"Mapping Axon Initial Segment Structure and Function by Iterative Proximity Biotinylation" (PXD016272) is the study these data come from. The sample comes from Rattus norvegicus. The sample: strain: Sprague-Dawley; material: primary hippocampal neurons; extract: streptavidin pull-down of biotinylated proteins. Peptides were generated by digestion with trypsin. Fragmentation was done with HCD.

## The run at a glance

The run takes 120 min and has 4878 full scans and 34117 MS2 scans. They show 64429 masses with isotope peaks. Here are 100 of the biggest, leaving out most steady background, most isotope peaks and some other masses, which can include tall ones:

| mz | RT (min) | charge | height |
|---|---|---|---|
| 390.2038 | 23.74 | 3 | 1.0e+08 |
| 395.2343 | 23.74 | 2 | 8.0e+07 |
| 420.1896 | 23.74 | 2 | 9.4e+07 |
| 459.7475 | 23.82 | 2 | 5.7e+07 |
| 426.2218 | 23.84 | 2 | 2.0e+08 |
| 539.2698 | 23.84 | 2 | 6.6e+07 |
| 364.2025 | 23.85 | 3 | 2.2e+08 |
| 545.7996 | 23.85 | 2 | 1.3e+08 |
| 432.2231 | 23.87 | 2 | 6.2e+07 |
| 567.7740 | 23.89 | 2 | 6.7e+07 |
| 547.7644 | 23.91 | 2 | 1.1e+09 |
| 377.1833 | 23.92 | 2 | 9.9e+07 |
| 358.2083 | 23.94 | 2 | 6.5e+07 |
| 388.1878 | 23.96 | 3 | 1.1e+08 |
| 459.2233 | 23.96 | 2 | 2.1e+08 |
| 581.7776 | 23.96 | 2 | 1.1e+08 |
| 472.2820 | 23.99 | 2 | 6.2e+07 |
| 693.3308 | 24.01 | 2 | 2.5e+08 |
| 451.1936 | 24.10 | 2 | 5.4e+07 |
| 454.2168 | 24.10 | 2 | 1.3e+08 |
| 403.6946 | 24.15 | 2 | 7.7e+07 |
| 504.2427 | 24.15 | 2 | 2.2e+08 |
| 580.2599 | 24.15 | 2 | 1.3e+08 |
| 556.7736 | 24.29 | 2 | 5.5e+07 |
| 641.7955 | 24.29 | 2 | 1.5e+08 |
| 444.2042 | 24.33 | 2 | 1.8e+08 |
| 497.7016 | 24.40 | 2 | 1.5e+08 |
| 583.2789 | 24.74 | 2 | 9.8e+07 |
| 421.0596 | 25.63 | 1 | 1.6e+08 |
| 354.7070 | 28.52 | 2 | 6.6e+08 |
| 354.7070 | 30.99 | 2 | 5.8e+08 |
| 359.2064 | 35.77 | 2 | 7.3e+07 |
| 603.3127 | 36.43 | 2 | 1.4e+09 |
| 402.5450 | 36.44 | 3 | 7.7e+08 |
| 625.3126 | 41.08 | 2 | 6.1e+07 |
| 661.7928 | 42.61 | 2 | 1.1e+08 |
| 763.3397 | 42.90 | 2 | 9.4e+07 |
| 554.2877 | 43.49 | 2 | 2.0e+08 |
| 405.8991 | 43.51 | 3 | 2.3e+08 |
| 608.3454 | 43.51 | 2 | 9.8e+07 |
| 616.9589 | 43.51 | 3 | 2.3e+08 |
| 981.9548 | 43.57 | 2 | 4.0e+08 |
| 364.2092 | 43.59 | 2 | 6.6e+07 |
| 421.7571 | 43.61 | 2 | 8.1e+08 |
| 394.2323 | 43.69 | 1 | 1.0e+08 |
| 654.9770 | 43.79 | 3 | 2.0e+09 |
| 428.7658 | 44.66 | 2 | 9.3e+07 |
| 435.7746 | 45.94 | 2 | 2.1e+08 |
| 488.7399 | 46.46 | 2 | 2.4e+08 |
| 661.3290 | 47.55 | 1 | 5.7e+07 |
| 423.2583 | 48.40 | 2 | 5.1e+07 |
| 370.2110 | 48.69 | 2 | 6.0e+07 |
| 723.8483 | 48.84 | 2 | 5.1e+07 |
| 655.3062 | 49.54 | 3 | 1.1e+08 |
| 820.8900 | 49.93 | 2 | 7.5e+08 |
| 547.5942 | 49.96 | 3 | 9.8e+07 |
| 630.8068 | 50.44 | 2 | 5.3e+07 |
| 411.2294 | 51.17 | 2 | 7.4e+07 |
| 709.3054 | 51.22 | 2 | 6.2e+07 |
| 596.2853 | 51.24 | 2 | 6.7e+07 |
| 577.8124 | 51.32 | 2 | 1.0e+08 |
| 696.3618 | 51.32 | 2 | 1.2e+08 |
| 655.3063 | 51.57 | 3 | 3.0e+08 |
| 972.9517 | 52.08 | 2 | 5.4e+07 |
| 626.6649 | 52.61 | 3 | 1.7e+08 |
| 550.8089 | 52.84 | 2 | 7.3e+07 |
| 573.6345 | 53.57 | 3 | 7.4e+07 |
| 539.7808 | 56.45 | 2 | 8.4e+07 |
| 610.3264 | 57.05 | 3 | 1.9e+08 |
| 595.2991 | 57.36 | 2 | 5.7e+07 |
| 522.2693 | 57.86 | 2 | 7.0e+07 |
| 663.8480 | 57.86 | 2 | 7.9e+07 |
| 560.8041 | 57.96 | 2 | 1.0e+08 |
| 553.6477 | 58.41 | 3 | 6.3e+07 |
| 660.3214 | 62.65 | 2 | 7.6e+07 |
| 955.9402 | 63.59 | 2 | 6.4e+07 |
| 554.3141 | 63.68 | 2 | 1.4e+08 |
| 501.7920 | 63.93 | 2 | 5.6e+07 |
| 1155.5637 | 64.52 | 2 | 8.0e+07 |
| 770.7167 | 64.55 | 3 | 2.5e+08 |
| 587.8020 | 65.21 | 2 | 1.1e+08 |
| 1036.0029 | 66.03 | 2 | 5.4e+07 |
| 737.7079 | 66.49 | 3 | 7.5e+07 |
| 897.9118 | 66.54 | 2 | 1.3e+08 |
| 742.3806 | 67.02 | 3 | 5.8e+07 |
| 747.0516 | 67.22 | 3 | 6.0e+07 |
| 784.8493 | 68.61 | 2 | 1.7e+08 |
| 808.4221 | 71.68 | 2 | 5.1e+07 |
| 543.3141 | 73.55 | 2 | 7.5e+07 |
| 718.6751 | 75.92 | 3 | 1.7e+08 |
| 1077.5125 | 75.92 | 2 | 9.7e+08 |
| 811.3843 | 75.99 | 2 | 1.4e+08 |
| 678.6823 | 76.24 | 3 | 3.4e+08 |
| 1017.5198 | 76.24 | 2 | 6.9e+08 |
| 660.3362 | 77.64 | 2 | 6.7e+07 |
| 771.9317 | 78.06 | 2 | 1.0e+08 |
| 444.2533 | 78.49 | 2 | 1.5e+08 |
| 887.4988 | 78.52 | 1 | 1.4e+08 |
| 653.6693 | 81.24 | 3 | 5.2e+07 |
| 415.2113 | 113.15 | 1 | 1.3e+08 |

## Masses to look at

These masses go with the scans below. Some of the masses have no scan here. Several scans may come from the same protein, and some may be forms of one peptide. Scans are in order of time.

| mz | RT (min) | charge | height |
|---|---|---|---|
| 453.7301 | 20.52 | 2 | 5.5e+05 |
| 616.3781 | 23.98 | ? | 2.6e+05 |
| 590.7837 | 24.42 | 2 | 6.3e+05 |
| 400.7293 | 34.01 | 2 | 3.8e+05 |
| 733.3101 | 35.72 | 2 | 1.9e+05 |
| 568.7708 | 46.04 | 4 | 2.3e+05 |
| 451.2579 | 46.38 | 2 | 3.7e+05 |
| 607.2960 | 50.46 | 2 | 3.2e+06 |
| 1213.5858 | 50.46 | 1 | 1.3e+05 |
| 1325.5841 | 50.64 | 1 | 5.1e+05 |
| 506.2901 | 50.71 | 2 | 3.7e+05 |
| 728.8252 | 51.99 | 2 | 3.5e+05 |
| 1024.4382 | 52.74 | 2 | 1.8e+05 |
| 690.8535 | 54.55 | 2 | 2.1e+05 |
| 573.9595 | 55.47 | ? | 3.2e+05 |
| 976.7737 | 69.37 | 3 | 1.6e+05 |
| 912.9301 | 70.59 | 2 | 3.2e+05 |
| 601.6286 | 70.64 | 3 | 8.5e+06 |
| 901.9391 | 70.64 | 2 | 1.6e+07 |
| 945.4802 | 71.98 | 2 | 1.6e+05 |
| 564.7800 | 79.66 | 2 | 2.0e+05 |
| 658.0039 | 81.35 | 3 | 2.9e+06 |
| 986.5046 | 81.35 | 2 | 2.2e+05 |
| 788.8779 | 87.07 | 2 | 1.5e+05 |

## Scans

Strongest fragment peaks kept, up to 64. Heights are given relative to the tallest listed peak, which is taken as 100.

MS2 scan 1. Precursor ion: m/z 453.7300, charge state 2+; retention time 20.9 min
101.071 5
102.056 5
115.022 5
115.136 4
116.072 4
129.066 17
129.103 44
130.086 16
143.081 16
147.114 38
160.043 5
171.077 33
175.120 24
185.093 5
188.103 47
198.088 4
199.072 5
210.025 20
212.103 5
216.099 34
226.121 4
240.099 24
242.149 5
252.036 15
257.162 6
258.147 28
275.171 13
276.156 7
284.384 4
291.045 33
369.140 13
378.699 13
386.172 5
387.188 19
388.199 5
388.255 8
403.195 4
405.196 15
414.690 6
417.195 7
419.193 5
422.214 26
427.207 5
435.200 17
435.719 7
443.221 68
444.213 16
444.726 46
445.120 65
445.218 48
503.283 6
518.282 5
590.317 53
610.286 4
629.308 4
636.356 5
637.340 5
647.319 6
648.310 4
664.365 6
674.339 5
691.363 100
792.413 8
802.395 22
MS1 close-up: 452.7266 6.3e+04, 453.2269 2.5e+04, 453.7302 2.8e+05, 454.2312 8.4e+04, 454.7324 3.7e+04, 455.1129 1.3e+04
Top candidate: NTTSDLQK
Estimated confidence: very high
Protein: Hepatoma-derived growth factor-related protein 3 (Hdgfl3, Q923W4)
Annotated peaks: [(147.11, "y1"), (275.17, "y2"), (388.26, "y3"), (503.28, "y4"), (590.32, "y5"), (691.36, "y6"), (792.41, "y7"), (216.10, "b2"), (129.10, "y1-H2O"), (130.09, "y1-NH3"), (257.16, "y2-H2O"), (258.15, "y2-NH3"), (674.34, "y6-NH3"), (388.20, "y7-NH3++"), (198.09, "b2-H2O"), (199.07, "b2-NH3"), (386.17, "b4-H2O"), (188.10, "a2"), (444.73, "parent-H2O++"), (445.22, "parent-NH3++"), (242.15, "internal LQ"), (444.21, "internal SDLQ"), (101.07, "immonium Q")]

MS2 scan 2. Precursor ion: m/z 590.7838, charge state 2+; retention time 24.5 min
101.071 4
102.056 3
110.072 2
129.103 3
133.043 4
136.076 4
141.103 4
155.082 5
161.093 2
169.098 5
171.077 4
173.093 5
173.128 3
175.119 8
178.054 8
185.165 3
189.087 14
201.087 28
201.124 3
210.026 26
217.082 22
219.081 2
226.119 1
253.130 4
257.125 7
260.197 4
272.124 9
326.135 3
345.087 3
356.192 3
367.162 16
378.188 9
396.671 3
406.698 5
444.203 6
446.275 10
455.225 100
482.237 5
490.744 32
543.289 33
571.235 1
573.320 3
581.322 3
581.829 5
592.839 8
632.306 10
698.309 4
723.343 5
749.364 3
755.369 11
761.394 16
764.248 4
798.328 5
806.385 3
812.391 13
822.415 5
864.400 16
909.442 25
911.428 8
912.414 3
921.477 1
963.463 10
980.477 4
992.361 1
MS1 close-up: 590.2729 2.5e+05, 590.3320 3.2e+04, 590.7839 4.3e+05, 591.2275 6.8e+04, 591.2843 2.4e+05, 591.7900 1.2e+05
Top candidate: AEAPGPDPAAER
Estimated confidence: very high
Protein: Anoctamin (Ano8, A0A8I6GCQ3)
Annotated peaks: [(175.12, "y1"), (543.29, "y5"), (755.37, "y7"), (378.19, "y7++"), (812.39, "y8"), (406.70, "y8++"), (909.44, "y9"), (455.23, "y9++"), (980.48, "y10"), (490.74, "y10++"), (201.09, "b2"), (272.12, "b3"), (963.46, "y10-NH3"), (173.09, "a2"), (141.10, "internal AP-CO"), (155.08, "internal PG"), (169.10, "internal AP"), (226.12, "internal APG"), (367.16, "internal PGPD"), (102.06, "immonium E")]

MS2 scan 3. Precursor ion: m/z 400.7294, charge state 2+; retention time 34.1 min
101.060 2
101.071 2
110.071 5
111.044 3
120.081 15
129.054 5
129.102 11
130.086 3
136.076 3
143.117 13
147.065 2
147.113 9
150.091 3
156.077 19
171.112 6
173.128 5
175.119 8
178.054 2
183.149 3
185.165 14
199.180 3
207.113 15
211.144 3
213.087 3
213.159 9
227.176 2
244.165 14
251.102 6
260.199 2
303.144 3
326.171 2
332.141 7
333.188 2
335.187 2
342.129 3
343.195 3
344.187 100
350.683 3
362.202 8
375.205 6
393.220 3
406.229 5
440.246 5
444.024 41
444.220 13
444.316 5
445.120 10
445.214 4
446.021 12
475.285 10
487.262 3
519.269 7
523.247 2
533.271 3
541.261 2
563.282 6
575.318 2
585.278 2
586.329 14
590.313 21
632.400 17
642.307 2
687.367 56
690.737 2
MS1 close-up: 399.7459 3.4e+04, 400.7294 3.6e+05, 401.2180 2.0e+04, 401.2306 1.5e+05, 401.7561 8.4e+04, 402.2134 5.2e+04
Top candidate: IPDISQK
Estimated confidence: low
Protein: SH3-containing GRB2-like protein 3-interacting protein 1 (Sgip1, P0DJJ3), if the peptide is right
Annotated peaks: [(147.11, "y1"), (362.20, "y3"), (475.29, "y4"), (590.31, "y5"), (687.37, "y6"), (344.19, "y6++"), (211.14, "b2"), (326.17, "b3"), (129.10, "y1-H2O"), (130.09, "y1-NH3"), (183.15, "a2"), (541.26, "internal PDISQ"), (101.07, "immonium Q")]

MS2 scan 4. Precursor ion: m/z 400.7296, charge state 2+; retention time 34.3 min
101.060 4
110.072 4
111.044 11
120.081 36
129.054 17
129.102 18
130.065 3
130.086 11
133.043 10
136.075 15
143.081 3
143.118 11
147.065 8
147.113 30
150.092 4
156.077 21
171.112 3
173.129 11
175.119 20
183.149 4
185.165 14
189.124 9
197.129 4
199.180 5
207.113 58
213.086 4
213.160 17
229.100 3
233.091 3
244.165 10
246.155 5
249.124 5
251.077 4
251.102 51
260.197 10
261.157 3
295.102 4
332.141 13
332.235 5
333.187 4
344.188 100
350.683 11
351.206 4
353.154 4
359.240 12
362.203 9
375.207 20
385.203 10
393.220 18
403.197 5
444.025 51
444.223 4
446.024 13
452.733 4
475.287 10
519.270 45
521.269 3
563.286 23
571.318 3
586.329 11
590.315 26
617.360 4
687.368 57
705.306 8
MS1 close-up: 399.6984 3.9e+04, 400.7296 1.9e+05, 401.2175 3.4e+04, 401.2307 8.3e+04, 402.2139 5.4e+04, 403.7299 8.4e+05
Top candidate: IPDISQK
Estimated confidence: moderate
Protein: SH3-containing GRB2-like protein 3-interacting protein 1 (Sgip1, P0DJJ3), if the peptide is right
Annotated peaks: [(147.11, "y1"), (362.20, "y3"), (475.29, "y4"), (590.32, "y5"), (687.37, "y6"), (344.19, "y6++"), (129.10, "y1-H2O"), (130.09, "y1-NH3"), (183.15, "a2")]

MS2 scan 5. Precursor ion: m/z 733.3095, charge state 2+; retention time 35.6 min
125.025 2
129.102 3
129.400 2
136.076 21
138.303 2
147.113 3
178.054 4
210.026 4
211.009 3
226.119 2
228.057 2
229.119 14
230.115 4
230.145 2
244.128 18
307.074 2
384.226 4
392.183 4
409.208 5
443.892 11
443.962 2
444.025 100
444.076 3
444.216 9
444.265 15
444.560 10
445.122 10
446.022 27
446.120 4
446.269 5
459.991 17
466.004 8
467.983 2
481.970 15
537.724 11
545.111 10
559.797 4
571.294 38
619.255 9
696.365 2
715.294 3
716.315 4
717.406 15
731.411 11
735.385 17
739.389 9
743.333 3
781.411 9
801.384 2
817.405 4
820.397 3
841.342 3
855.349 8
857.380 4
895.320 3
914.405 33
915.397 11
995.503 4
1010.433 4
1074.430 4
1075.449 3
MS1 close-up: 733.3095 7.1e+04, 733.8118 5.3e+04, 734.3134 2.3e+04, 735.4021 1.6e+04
Top candidate: LDYC(+57.02)GGGGDPGGGQR
Estimated confidence: high
Protein: SH2 domain containing adaptor protein B (Shb, D3ZN31)
Annotated peaks: [(571.29, "y6"), (743.33, "y8"), (857.38, "y10"), (914.41, "y11"), (1074.43, "y12"), (537.72, "y12++"), (619.26, "y13++"), (229.12, "b2"), (392.18, "b3"), (895.32, "b9"), (136.08, "immonium Y")]

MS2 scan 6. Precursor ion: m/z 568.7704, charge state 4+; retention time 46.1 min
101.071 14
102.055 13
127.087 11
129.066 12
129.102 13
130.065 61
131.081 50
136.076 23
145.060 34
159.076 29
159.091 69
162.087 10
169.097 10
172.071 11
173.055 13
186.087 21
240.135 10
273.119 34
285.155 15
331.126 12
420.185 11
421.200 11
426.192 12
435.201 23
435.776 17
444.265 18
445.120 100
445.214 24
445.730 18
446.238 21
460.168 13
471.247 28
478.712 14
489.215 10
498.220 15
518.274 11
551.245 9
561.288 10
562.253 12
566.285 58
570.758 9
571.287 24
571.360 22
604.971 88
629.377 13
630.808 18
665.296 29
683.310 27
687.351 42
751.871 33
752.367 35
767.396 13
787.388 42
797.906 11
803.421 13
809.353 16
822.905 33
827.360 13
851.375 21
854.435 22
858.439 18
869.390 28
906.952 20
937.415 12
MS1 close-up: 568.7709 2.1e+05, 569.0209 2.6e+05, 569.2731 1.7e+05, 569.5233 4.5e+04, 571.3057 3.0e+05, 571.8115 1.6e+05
Top candidate: SAGDEPAAAELEPRPEDAGHRP
Estimated confidence: high
Protein: Anoctamin (Ano8, A0A8I6GCQ3)
Annotated peaks: [(566.29, "y10++"), (630.81, "y11++"), (687.35, "y12++"), (751.87, "y13++"), (787.39, "y14++"), (822.91, "y15++"), (906.95, "y17++"), (604.97, "y17+++"), (159.08, "b2"), (331.13, "b4"), (460.17, "b5"), (131.08, "a2"), (240.14, "internal PAA"), (102.06, "immonium E"), (752.37, "y13++ isotope")]

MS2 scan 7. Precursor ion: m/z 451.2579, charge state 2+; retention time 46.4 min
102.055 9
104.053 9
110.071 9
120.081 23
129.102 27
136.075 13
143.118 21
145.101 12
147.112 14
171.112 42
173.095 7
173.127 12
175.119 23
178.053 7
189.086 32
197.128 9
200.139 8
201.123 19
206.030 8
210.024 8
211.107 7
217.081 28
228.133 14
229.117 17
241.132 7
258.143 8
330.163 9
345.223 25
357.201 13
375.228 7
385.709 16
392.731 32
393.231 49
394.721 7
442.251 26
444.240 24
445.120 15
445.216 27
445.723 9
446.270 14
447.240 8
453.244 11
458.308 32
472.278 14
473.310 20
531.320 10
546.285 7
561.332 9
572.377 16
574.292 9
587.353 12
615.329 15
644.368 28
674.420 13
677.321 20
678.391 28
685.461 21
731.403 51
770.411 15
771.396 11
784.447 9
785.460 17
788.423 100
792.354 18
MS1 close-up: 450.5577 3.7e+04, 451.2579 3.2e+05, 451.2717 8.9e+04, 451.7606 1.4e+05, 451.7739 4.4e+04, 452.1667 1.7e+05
Top candidate: LGSGELGLR
Estimated confidence: very high
Protein: Anoctamin (Ano8, A0A8I6GCQ3)
Annotated peaks: [(175.12, "y1"), (345.22, "y3"), (458.31, "y4"), (587.35, "y5"), (644.37, "y6"), (731.40, "y7"), (788.42, "y8"), (171.11, "b2"), (258.14, "b3"), (357.20, "y7-H2O++"), (770.41, "y8-H2O"), (771.40, "y8-NH3"), (385.71, "y8-H2O++"), (143.12, "a2"), (442.25, "parent-H2O++"), (102.06, "immonium E")]

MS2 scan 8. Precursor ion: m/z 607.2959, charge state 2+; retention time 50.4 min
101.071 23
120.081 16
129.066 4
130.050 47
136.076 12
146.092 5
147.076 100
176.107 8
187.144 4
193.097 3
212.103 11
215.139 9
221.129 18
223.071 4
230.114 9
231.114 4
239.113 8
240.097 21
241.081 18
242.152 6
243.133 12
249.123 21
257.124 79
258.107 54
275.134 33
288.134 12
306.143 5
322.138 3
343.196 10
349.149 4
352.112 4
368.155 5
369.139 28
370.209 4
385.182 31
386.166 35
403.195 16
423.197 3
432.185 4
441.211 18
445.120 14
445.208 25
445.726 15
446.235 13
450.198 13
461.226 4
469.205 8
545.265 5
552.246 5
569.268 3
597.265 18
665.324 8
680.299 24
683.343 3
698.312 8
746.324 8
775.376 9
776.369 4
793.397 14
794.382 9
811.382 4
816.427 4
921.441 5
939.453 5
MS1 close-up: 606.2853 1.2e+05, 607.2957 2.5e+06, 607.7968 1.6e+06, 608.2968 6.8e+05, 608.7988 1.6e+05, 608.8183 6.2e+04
Top candidate: FTGYQTIQQQ
Estimated confidence: very high
Protein: Hepatoma-derived growth factor-related protein 3 (Hdgfl3, Q923W4)
Annotated peaks: [(147.08, "y1"), (275.13, "y2"), (403.20, "y3"), (249.12, "b2"), (306.14, "b3"), (469.21, "b4"), (597.27, "b5"), (698.31, "b6"), (939.45, "b8"), (129.07, "y1-H2O"), (130.05, "y1-NH3"), (257.12, "y2-H2O"), (258.11, "y2-NH3"), (385.18, "y3-H2O"), (386.17, "y3-NH3"), (231.11, "b2-H2O"), (288.13, "b3-H2O"), (680.30, "b6-H2O"), (921.44, "b8-H2O"), (221.13, "a2"), (441.21, "a4"), (569.27, "a5"), (187.14, "internal TI-CO"), (212.10, "internal QT-H2O"), (215.14, "internal TI"), (230.11, "internal QT"), (322.14, "internal TGY"), (343.20, "internal QTI"), (349.15, "internal GYQ"), (370.21, "internal IQQ"), (450.20, "internal TGYQ"), (101.07, "immonium Q"), (120.08, "immonium F"), (136.08, "immonium Y")]

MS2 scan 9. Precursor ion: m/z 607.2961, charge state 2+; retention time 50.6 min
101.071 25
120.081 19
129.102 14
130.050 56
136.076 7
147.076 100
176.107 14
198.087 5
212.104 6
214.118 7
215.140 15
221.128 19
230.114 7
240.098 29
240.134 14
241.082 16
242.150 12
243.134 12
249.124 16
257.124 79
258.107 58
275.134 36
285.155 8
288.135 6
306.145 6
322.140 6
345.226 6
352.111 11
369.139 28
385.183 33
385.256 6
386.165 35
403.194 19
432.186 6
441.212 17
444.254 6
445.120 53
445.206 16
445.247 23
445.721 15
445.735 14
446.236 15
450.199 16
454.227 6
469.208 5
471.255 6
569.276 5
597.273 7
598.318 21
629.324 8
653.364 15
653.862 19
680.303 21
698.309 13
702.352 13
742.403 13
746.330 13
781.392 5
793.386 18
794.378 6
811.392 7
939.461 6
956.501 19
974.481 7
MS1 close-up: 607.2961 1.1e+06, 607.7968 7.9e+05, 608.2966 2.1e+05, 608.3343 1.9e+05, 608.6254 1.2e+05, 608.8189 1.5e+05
Same precursor as scan 8 and at about the same time. Shared peaks include scan 8's b3, b4, b5, b6, b8, y1, y2 and y3.
Top candidate: FTGYQTIQQQ
Estimated confidence: very high
Protein: Hepatoma-derived growth factor-related protein 3 (Hdgfl3, Q923W4)
Annotated peaks: [(147.08, "y1"), (275.13, "y2"), (403.19, "y3"), (249.12, "b2"), (306.15, "b3"), (469.21, "b4"), (597.27, "b5"), (698.31, "b6"), (811.39, "b7"), (939.46, "b8"), (130.05, "y1-NH3"), (257.12, "y2-H2O"), (258.11, "y2-NH3"), (385.18, "y3-H2O"), (386.17, "y3-NH3"), (288.14, "b3-H2O"), (680.30, "b6-H2O"), (793.39, "b7-H2O"), (794.38, "b7-NH3"), (221.13, "a2"), (441.21, "a4"), (569.28, "a5"), (212.10, "internal QT-H2O"), (215.14, "internal TI"), (230.11, "internal QT"), (242.15, "internal IQ"), (322.14, "internal TGY"), (450.20, "internal TGYQ"), (471.26, "internal QTIQ"), (101.07, "immonium Q"), (120.08, "immonium F"), (136.08, "immonium Y")]

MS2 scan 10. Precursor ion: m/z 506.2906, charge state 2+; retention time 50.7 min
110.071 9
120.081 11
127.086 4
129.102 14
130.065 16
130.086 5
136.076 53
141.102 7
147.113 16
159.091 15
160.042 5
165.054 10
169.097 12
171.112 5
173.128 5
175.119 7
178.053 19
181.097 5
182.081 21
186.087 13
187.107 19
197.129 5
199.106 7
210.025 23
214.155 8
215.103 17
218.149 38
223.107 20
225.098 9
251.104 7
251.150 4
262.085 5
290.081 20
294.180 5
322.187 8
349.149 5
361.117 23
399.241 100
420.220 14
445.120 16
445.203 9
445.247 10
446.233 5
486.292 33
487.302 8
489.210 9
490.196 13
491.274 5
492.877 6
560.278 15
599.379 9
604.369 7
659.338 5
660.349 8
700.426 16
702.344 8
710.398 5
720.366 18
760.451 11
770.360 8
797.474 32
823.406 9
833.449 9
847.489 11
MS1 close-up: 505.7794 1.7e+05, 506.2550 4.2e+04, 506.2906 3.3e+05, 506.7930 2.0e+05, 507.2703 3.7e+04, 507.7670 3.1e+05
Top candidate: VDPTIPLEK
Estimated confidence: very high
Protein: SH2 domain containing adaptor protein B (Shb, D3ZN31)
Annotated peaks: [(147.11, "y1"), (486.29, "y4"), (599.38, "y5"), (700.43, "y6"), (797.47, "y7"), (399.24, "y7++"), (215.10, "b2"), (129.10, "y1-H2O"), (130.09, "y1-NH3"), (187.11, "a2")]

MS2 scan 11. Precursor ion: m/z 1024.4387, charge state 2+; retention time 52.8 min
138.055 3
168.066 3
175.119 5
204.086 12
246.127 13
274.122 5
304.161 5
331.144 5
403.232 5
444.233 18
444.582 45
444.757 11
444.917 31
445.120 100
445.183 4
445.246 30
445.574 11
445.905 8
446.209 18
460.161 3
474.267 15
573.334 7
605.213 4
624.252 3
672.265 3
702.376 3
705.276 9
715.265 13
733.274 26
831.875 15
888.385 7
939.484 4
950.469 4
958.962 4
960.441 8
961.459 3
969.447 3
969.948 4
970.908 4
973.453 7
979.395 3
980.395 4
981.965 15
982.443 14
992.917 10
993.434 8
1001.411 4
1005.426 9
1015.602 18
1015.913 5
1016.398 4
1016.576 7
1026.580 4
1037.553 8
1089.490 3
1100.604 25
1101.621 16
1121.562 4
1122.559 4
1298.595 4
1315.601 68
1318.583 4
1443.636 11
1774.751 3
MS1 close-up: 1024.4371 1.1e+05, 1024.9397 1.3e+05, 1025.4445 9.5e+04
Top candidate: C(+57.02)LGGGC(+57.02)GAPEEEEEVAVER
Estimated confidence: very high
Protein: Anoctamin (Ano8, A0A8I6GCQ3)
Annotated peaks: [(175.12, "y1"), (304.16, "y2"), (403.23, "y3"), (474.27, "y4"), (573.33, "y5"), (702.38, "y6"), (1315.60, "y11"), (1774.75, "y17"), (274.12, "b2"), (331.14, "b3"), (445.18, "b5"), (605.21, "b6"), (733.27, "b8"), (715.27, "b8-H2O"), (246.13, "a2"), (705.28, "a8"), (1015.91, "parent-NH3++")]

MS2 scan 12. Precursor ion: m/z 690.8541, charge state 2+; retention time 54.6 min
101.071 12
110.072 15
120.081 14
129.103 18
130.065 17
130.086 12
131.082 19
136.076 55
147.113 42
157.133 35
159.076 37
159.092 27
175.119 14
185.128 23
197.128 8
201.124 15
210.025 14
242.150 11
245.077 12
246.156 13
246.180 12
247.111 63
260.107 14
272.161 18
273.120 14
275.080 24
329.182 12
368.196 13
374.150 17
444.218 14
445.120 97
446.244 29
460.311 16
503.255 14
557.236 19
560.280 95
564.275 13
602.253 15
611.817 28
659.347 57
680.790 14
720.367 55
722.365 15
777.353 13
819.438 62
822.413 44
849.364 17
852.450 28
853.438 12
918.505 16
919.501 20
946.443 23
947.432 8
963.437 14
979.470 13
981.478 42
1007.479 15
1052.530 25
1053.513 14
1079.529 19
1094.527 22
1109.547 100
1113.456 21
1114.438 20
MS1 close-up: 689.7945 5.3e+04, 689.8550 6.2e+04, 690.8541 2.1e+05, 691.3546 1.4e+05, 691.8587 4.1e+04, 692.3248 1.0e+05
Top candidate: QGTLENVYESIK
Estimated confidence: low
Protein: Similar to Lck-interacting transmembrane adaptor protein LIME (Predicted), isoform CRA_b (Lime1, A6KM14), if the peptide is right
Annotated peaks: [(147.11, "y1"), (852.45, "y7"), (981.48, "y8"), (129.10, "y1-H2O"), (130.09, "y1-NH3"), (101.07, "a1"), (136.08, "immonium Y")]

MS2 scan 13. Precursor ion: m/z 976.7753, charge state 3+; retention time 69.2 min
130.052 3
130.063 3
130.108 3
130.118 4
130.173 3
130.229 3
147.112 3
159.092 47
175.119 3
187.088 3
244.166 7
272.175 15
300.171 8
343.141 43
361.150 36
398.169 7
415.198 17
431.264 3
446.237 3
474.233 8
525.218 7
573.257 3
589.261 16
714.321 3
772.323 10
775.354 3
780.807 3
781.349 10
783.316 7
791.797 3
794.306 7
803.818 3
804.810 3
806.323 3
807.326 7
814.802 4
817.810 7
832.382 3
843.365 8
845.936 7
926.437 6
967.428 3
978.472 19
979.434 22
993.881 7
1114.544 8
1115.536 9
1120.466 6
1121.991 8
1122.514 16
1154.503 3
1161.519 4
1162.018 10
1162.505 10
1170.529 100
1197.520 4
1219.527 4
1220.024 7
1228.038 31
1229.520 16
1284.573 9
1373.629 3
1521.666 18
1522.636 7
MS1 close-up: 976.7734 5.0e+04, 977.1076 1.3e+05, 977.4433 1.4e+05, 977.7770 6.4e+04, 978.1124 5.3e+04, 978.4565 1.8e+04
Top candidate: SSWIDPPEEEHSPQLTQAELESC(+57.02)MK
Estimated confidence: high
Protein: Anoctamin (Ano8, A0A8I6GCQ3)
Annotated peaks: [(147.11, "y1"), (525.22, "y4"), (967.43, "y8"), (1121.99, "y19++"), (1170.53, "y20++"), (1228.04, "y21++"), (1284.57, "y22++"), (361.15, "b3"), (474.23, "b4"), (589.26, "b5"), (1161.52, "y20-H2O++"), (1162.02, "y20-NH3++"), (1219.53, "y21-NH3++"), (343.14, "b3-H2O"), (446.24, "a4"), (272.18, "internal WI-CO"), (300.17, "internal WI"), (415.20, "internal WID"), (159.09, "immonium W"), (1220.02, "y21-NH3++ isotope")]

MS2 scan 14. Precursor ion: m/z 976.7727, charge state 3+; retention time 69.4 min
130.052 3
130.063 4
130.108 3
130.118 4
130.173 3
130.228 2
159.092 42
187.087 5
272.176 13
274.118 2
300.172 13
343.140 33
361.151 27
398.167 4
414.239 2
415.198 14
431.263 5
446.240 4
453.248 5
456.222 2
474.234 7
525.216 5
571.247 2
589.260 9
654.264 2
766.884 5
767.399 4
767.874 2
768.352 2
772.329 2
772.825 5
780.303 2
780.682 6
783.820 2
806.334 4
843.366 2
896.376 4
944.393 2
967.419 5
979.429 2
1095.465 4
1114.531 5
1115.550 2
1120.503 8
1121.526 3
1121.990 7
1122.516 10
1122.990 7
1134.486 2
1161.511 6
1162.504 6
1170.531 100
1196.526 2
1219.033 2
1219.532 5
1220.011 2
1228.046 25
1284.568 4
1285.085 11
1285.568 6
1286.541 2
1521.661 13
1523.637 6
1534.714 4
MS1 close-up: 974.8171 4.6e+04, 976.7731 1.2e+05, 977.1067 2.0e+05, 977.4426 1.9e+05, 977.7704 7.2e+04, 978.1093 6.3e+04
Same precursor as scan 13 and at about the same time. Shared peaks include scan 13's b4, b5, y4, y8, y19++, y20++, y21++ and y22++.
Top candidate: SSWIDPPEEEHSPQLTQAELESC(+57.02)MK
Estimated confidence: high
Protein: Anoctamin (Ano8, A0A8I6GCQ3)
Annotated peaks: [(525.22, "y4"), (654.26, "y5"), (896.38, "y7"), (967.42, "y8"), (1095.47, "y9"), (1196.53, "y10"), (1534.71, "y13"), (767.87, "y13++"), (1121.99, "y19++"), (1170.53, "y20++"), (1228.05, "y21++"), (1284.57, "y22++"), (361.15, "b3"), (474.23, "b4"), (589.26, "b5"), (1161.51, "y20-H2O++"), (1219.03, "y21-H2O++"), (1219.53, "y21-NH3++"), (343.14, "b3-H2O"), (456.22, "b4-H2O"), (571.25, "b5-H2O"), (446.24, "a4"), (272.18, "internal WI-CO"), (274.12, "internal SW"), (300.17, "internal WI"), (415.20, "internal WID"), (159.09, "immonium W")]

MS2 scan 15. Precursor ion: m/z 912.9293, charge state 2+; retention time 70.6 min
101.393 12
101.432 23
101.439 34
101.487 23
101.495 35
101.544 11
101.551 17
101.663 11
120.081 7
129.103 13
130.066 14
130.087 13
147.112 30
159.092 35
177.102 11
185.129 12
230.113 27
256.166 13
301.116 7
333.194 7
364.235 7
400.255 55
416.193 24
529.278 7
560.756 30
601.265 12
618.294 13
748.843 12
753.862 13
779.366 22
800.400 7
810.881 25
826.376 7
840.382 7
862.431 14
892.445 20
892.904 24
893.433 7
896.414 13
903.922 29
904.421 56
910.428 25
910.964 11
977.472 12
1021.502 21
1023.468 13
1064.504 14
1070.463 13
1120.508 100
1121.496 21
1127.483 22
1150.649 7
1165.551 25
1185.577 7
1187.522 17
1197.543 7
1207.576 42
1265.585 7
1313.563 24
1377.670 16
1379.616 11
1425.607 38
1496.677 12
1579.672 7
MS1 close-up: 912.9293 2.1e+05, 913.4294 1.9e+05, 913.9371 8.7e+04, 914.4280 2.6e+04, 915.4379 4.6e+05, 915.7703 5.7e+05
Top candidate: GFNEGLWEIENNPGVK with a sodium ion in place of a proton (+21.982 Da) (unlocalised)
Estimated confidence: high
Protein: Hepatoma-derived growth factor-related protein 3 (Hdgfl3, Q923W4)
Annotated peaks: [(147.11, "y1"), (400.26, "y4"), (779.37, "y7"), (892.45, "y8"), (1021.50, "y9"), (1207.58, "y10"), (1377.67, "y12"), (753.86, "y13++"), (810.88, "y14++"), (618.29, "b6"), (1425.61, "b12"), (1579.67, "b14"), (129.10, "y1-H2O"), (130.09, "y1-NH3"), (601.27, "b6-NH3"), (177.10, "a2"), (903.92, "parent-H2O++"), (904.42, "parent-NH3++"), (301.12, "internal NEG"), (120.08, "immonium F"), (159.09, "immonium W")]

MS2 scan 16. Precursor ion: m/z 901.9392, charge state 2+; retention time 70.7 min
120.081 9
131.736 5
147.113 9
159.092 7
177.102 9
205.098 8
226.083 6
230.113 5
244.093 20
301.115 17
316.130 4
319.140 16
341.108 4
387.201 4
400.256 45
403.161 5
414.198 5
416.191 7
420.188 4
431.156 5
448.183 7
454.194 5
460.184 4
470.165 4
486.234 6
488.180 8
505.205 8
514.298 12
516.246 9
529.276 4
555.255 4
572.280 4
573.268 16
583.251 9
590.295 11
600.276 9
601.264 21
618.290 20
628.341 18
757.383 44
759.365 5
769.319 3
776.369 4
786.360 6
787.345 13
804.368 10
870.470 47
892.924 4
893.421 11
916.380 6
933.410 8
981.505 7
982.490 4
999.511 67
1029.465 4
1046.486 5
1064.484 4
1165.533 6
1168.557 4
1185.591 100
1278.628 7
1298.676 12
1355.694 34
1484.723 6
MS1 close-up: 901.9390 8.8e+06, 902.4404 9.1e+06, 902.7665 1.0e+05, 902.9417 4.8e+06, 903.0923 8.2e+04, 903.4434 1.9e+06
Against scan 15, this peptide measures about 21.98 Da lighter. Recurring here: that scan's b6, y1 and y4. Shifted by that mass: scan 15's y7 to 757.38, y8 to 870.47, y9 to 999.51, y10 to 1185.59, y12 to 1355.69.
Top candidate: GFNEGLWEIENNPGVK
Estimated confidence: very high
Protein: Hepatoma-derived growth factor-related protein 3 (Hdgfl3, Q923W4)
Annotated peaks: [(147.11, "y1"), (400.26, "y4"), (514.30, "y5"), (628.34, "y6"), (757.38, "y7"), (870.47, "y8"), (999.51, "y9"), (1185.59, "y10"), (1298.68, "y11"), (1355.69, "y12"), (205.10, "b2"), (319.14, "b3"), (448.18, "b4"), (505.21, "b5"), (618.29, "b6"), (804.37, "b7"), (933.41, "b8"), (1046.49, "b9"), (981.51, "y9-H2O"), (982.49, "y9-NH3"), (1168.56, "y10-NH3"), (431.16, "b4-NH3"), (488.18, "b5-NH3"), (600.28, "b6-H2O"), (601.26, "b6-NH3"), (786.36, "b7-H2O"), (787.35, "b7-NH3"), (916.38, "b8-NH3"), (1029.47, "b9-NH3"), (177.10, "a2"), (420.19, "a4"), (590.30, "a6"), (776.37, "a7"), (893.42, "parent-NH3++"), (226.08, "internal NE-H2O"), (244.09, "internal NE"), (301.12, "internal NEG"), (316.13, "internal WE"), (414.20, "internal NEGL"), (486.23, "internal EGLW"), (120.08, "immonium F"), (159.09, "immonium W")]

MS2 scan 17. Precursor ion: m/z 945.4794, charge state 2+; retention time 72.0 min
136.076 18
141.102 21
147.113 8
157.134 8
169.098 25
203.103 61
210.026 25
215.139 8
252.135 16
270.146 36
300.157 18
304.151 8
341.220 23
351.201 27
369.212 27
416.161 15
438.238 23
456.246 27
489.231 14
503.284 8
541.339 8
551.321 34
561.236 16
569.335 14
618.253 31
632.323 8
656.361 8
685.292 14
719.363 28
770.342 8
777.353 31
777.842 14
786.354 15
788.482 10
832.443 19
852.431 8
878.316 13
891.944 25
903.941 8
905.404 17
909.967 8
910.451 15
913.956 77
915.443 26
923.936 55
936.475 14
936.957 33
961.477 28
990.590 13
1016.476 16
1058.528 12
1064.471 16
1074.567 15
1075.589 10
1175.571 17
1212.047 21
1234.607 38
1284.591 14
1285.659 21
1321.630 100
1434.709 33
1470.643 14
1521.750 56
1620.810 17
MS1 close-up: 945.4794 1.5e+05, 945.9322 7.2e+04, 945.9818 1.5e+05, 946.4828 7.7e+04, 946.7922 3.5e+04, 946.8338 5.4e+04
Top candidate: APTVSISC(+57.02)LELSENLEK
Estimated confidence: very high
Protein: Proton-coupled zinc antiporter SLC30A1 (Slc30a1, Q62720)
Annotated peaks: [(147.11, "y1"), (503.28, "y4"), (632.32, "y5"), (719.36, "y6"), (832.44, "y7"), (961.48, "y8"), (1074.57, "y9"), (1234.61, "y10"), (1321.63, "y11"), (1434.71, "y12"), (1521.75, "y13"), (1620.81, "y14"), (909.97, "y16++"), (169.10, "b2"), (270.15, "b3"), (369.21, "b4"), (456.25, "b5"), (569.34, "b6"), (656.36, "b7"), (1058.53, "b10"), (852.43, "y15-H2O++"), (252.14, "b3-H2O"), (351.20, "b4-H2O"), (438.24, "b5-H2O"), (551.32, "b6-H2O"), (141.10, "a2"), (341.22, "a4"), (541.34, "a6"), (936.48, "parent-H2O++"), (936.96, "parent-NH3++")]

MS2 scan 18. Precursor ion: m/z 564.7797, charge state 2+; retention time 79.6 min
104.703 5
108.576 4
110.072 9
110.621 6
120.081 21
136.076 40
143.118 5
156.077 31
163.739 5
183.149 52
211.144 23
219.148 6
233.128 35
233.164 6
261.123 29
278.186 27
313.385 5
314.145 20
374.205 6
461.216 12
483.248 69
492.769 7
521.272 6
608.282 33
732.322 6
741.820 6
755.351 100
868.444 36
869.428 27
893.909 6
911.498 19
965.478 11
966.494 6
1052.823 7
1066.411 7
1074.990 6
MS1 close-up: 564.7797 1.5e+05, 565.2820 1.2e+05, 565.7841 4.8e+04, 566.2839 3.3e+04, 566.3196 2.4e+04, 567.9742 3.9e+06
Top candidate: YPIFFFGTH
Estimated confidence: very high
Protein: Hepatoma-derived growth factor-related protein 3 (Hdgfl3, Q923W4) (or a close relative)
Annotated peaks: [(156.08, "y1"), (314.15, "y3"), (461.22, "y4"), (608.28, "y5"), (755.35, "y6"), (868.44, "y7"), (965.48, "y8"), (483.25, "y8++"), (261.12, "b2"), (374.21, "b3"), (521.27, "b4"), (233.13, "a2"), (183.15, "internal PI-CO"), (211.14, "internal PI"), (110.07, "immonium H"), (120.08, "immonium F"), (136.08, "immonium Y")]

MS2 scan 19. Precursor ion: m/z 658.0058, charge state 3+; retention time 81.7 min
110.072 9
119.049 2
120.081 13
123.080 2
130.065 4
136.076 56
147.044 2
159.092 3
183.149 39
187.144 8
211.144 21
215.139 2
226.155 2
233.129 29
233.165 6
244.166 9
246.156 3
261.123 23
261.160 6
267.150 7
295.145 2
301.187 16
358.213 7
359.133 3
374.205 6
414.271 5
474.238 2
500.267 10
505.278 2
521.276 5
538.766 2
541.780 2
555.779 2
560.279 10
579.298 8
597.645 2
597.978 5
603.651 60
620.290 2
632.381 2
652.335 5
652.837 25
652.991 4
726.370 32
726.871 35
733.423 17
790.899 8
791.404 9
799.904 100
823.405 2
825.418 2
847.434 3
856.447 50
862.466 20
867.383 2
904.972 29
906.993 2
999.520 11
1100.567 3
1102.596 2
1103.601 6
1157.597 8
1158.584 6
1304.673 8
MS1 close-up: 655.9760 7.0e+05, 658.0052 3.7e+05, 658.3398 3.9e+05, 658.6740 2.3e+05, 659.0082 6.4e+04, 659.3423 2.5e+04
Compared with scan 18, the neutral mass is about 843.45 Da heavier. Recurring here: that scan's b2, b3 and b4. Moved by the same mass, divided by the ion's charge: scan 18's y1 to 999.52 (y9 here), y3 to 1157.60 (y11 here), y4 to 1304.67 (y12 here), y8++ to 904.97 (y16++ here).
Top candidate: YPIFFFGTHETAFLGPK
Estimated confidence: very high
Protein: Hepatoma-derived growth factor-related protein 3 (Hdgfl3, Q923W4) (or a close relative)
Annotated peaks: [(244.17, "y2"), (301.19, "y3"), (414.27, "y4"), (632.38, "y6"), (733.42, "y7"), (862.47, "y8"), (999.52, "y9"), (500.27, "y9++"), (1100.57, "y10"), (1157.60, "y11"), (579.30, "y11++"), (1304.67, "y12"), (652.84, "y12++"), (726.37, "y13++"), (799.90, "y14++"), (856.45, "y15++"), (904.97, "y16++"), (603.65, "y16+++"), (261.12, "b2"), (374.21, "b3"), (521.28, "b4"), (555.78, "b9++"), (620.29, "b10++"), (226.16, "y2-H2O"), (358.21, "y7-H2O++"), (541.78, "y10-H2O++"), (790.90, "y14-H2O++"), (847.43, "y15-H2O++"), (233.13, "a2"), (652.34, "parent-NH3+++"), (183.15, "internal PI-CO"), (211.14, "internal PI"), (233.17, "internal IF-CO"), (261.16, "internal IF"), (267.15, "internal FF-CO"), (295.15, "internal FF"), (505.28, "internal PIFF"), (110.07, "immonium H"), (120.08, "immonium F"), (136.08, "immonium Y"), (726.87, "y13++ isotope"), (791.40, "y14-H2O++ isotope")]

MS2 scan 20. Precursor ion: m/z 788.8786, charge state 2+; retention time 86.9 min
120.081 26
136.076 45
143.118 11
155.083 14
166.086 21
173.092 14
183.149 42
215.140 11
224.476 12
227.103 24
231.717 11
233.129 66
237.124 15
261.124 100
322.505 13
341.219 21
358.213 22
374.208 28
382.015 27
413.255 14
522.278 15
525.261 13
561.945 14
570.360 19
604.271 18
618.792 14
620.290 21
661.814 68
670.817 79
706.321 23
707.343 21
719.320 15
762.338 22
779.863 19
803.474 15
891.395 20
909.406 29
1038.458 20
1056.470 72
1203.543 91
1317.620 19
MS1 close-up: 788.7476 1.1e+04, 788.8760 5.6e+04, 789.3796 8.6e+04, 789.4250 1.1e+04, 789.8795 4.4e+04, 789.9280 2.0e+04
Compared with scan 19, this peptide measures about 395.25 Da lighter. The peaks in common include that scan's b2, b3 and b10++. Moved by the same mass, divided by the ion's charge: that scan's y6 to 237.12 (y2 here), y9 to 604.27 (y5 here), y11 to 762.34 (y7 here), y12 to 909.41 (y8 here), y16++ to 707.34 (y12++ here).
Top candidate: YPIFFFGTHETAF
Estimated confidence: very high
Protein: Hepatoma-derived growth factor-related protein 3 (Hdgfl3, Q923W4) (or a close relative)
Annotated peaks: [(166.09, "y1"), (237.12, "y2"), (604.27, "y5"), (762.34, "y7"), (909.41, "y8"), (1056.47, "y9"), (1203.54, "y10"), (707.34, "y12++"), (261.12, "b2"), (374.21, "b3"), (620.29, "b10++"), (670.82, "b11++"), (891.40, "y8-H2O"), (1038.46, "y9-H2O"), (661.81, "b11-H2O++"), (233.13, "a2"), (779.86, "parent-H2O++"), (173.09, "internal TA"), (358.21, "internal PIF"), (120.08, "immonium F"), (136.08, "immonium Y")]

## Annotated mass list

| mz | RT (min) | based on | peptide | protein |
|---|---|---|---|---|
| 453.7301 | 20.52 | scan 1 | NTTSDLQK | Hdgfl3 |
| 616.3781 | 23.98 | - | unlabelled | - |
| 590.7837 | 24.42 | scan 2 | AEAPGPDPAAER | Ano8 |
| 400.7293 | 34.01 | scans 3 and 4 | IPDISQK (uncertain) | Sgip1, if the peptide is right |
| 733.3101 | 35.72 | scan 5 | LDYC(+57.02)GGGGDPGGGQR | Shb |
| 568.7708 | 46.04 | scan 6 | SAGDEPAAAELEPRPEDAGHRP | Ano8 |
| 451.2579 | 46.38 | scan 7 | LGSGELGLR | Ano8 |
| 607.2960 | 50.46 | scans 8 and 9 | FTGYQTIQQQ | Hdgfl3 |
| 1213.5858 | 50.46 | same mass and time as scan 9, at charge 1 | FTGYQTIQQQ | Hdgfl3 |
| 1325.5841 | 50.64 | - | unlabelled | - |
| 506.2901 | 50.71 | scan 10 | VDPTIPLEK | Shb |
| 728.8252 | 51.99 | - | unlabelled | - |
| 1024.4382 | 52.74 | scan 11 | C(+57.02)LGGGC(+57.02)GAPEEEEEVAVER | Ano8 |
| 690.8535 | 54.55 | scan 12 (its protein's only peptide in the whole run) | QGTLENVYESIK (only a guess) | Lime1, if the peptide is right (rests on one peptide) |
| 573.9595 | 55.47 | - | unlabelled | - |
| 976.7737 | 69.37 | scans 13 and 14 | SSWIDPPEEEHSPQLTQAELESC(+57.02)MK | Ano8 |
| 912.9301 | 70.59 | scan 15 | GFNEGLWEIENNPGVK plus a sodium ion in place of a proton (+21.982 Da), site not determined | Hdgfl3 |
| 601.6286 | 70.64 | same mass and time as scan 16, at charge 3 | GFNEGLWEIENNPGVK | Hdgfl3 |
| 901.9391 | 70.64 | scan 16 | GFNEGLWEIENNPGVK | Hdgfl3 |
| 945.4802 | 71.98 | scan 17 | APTVSISC(+57.02)LELSENLEK | Slc30a1 |
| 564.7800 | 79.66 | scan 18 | YPIFFFGTH | Hdgfl3 (or a close relative) |
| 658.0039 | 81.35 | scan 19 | YPIFFFGTHETAFLGPK | Hdgfl3 (or a close relative) |
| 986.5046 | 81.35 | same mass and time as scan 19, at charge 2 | YPIFFFGTHETAFLGPK | Hdgfl3 (or a close relative) |
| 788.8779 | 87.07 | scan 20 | YPIFFFGTHETAF | Hdgfl3 (or a close relative) |

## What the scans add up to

- Scans 1, 8, 9, 15, 16, 18, 19 and 20: 6 peptides of Hepatoma-derived growth factor-related protein 3 (Hdgfl3, Q923W4). These scans cover residues 44-60, 80-105 and 190-197 of its 202 residues. 3 of the peptides could also come from a close relative.
- Scans 2, 6, 7, 11, 13 and 14: 5 peptides of Anoctamin (Ano8, A0A8I6GCQ3). These scans cover residues 539-547, 585-603, 751-775, 968-979 and 1080-1101 of its 1101 residues.
- Scans 5 and 10: 2 peptides of SH2 domain containing adaptor protein B (Shb, D3ZN31). These scans cover residues 111-125 and 391-399 of its 501 residues.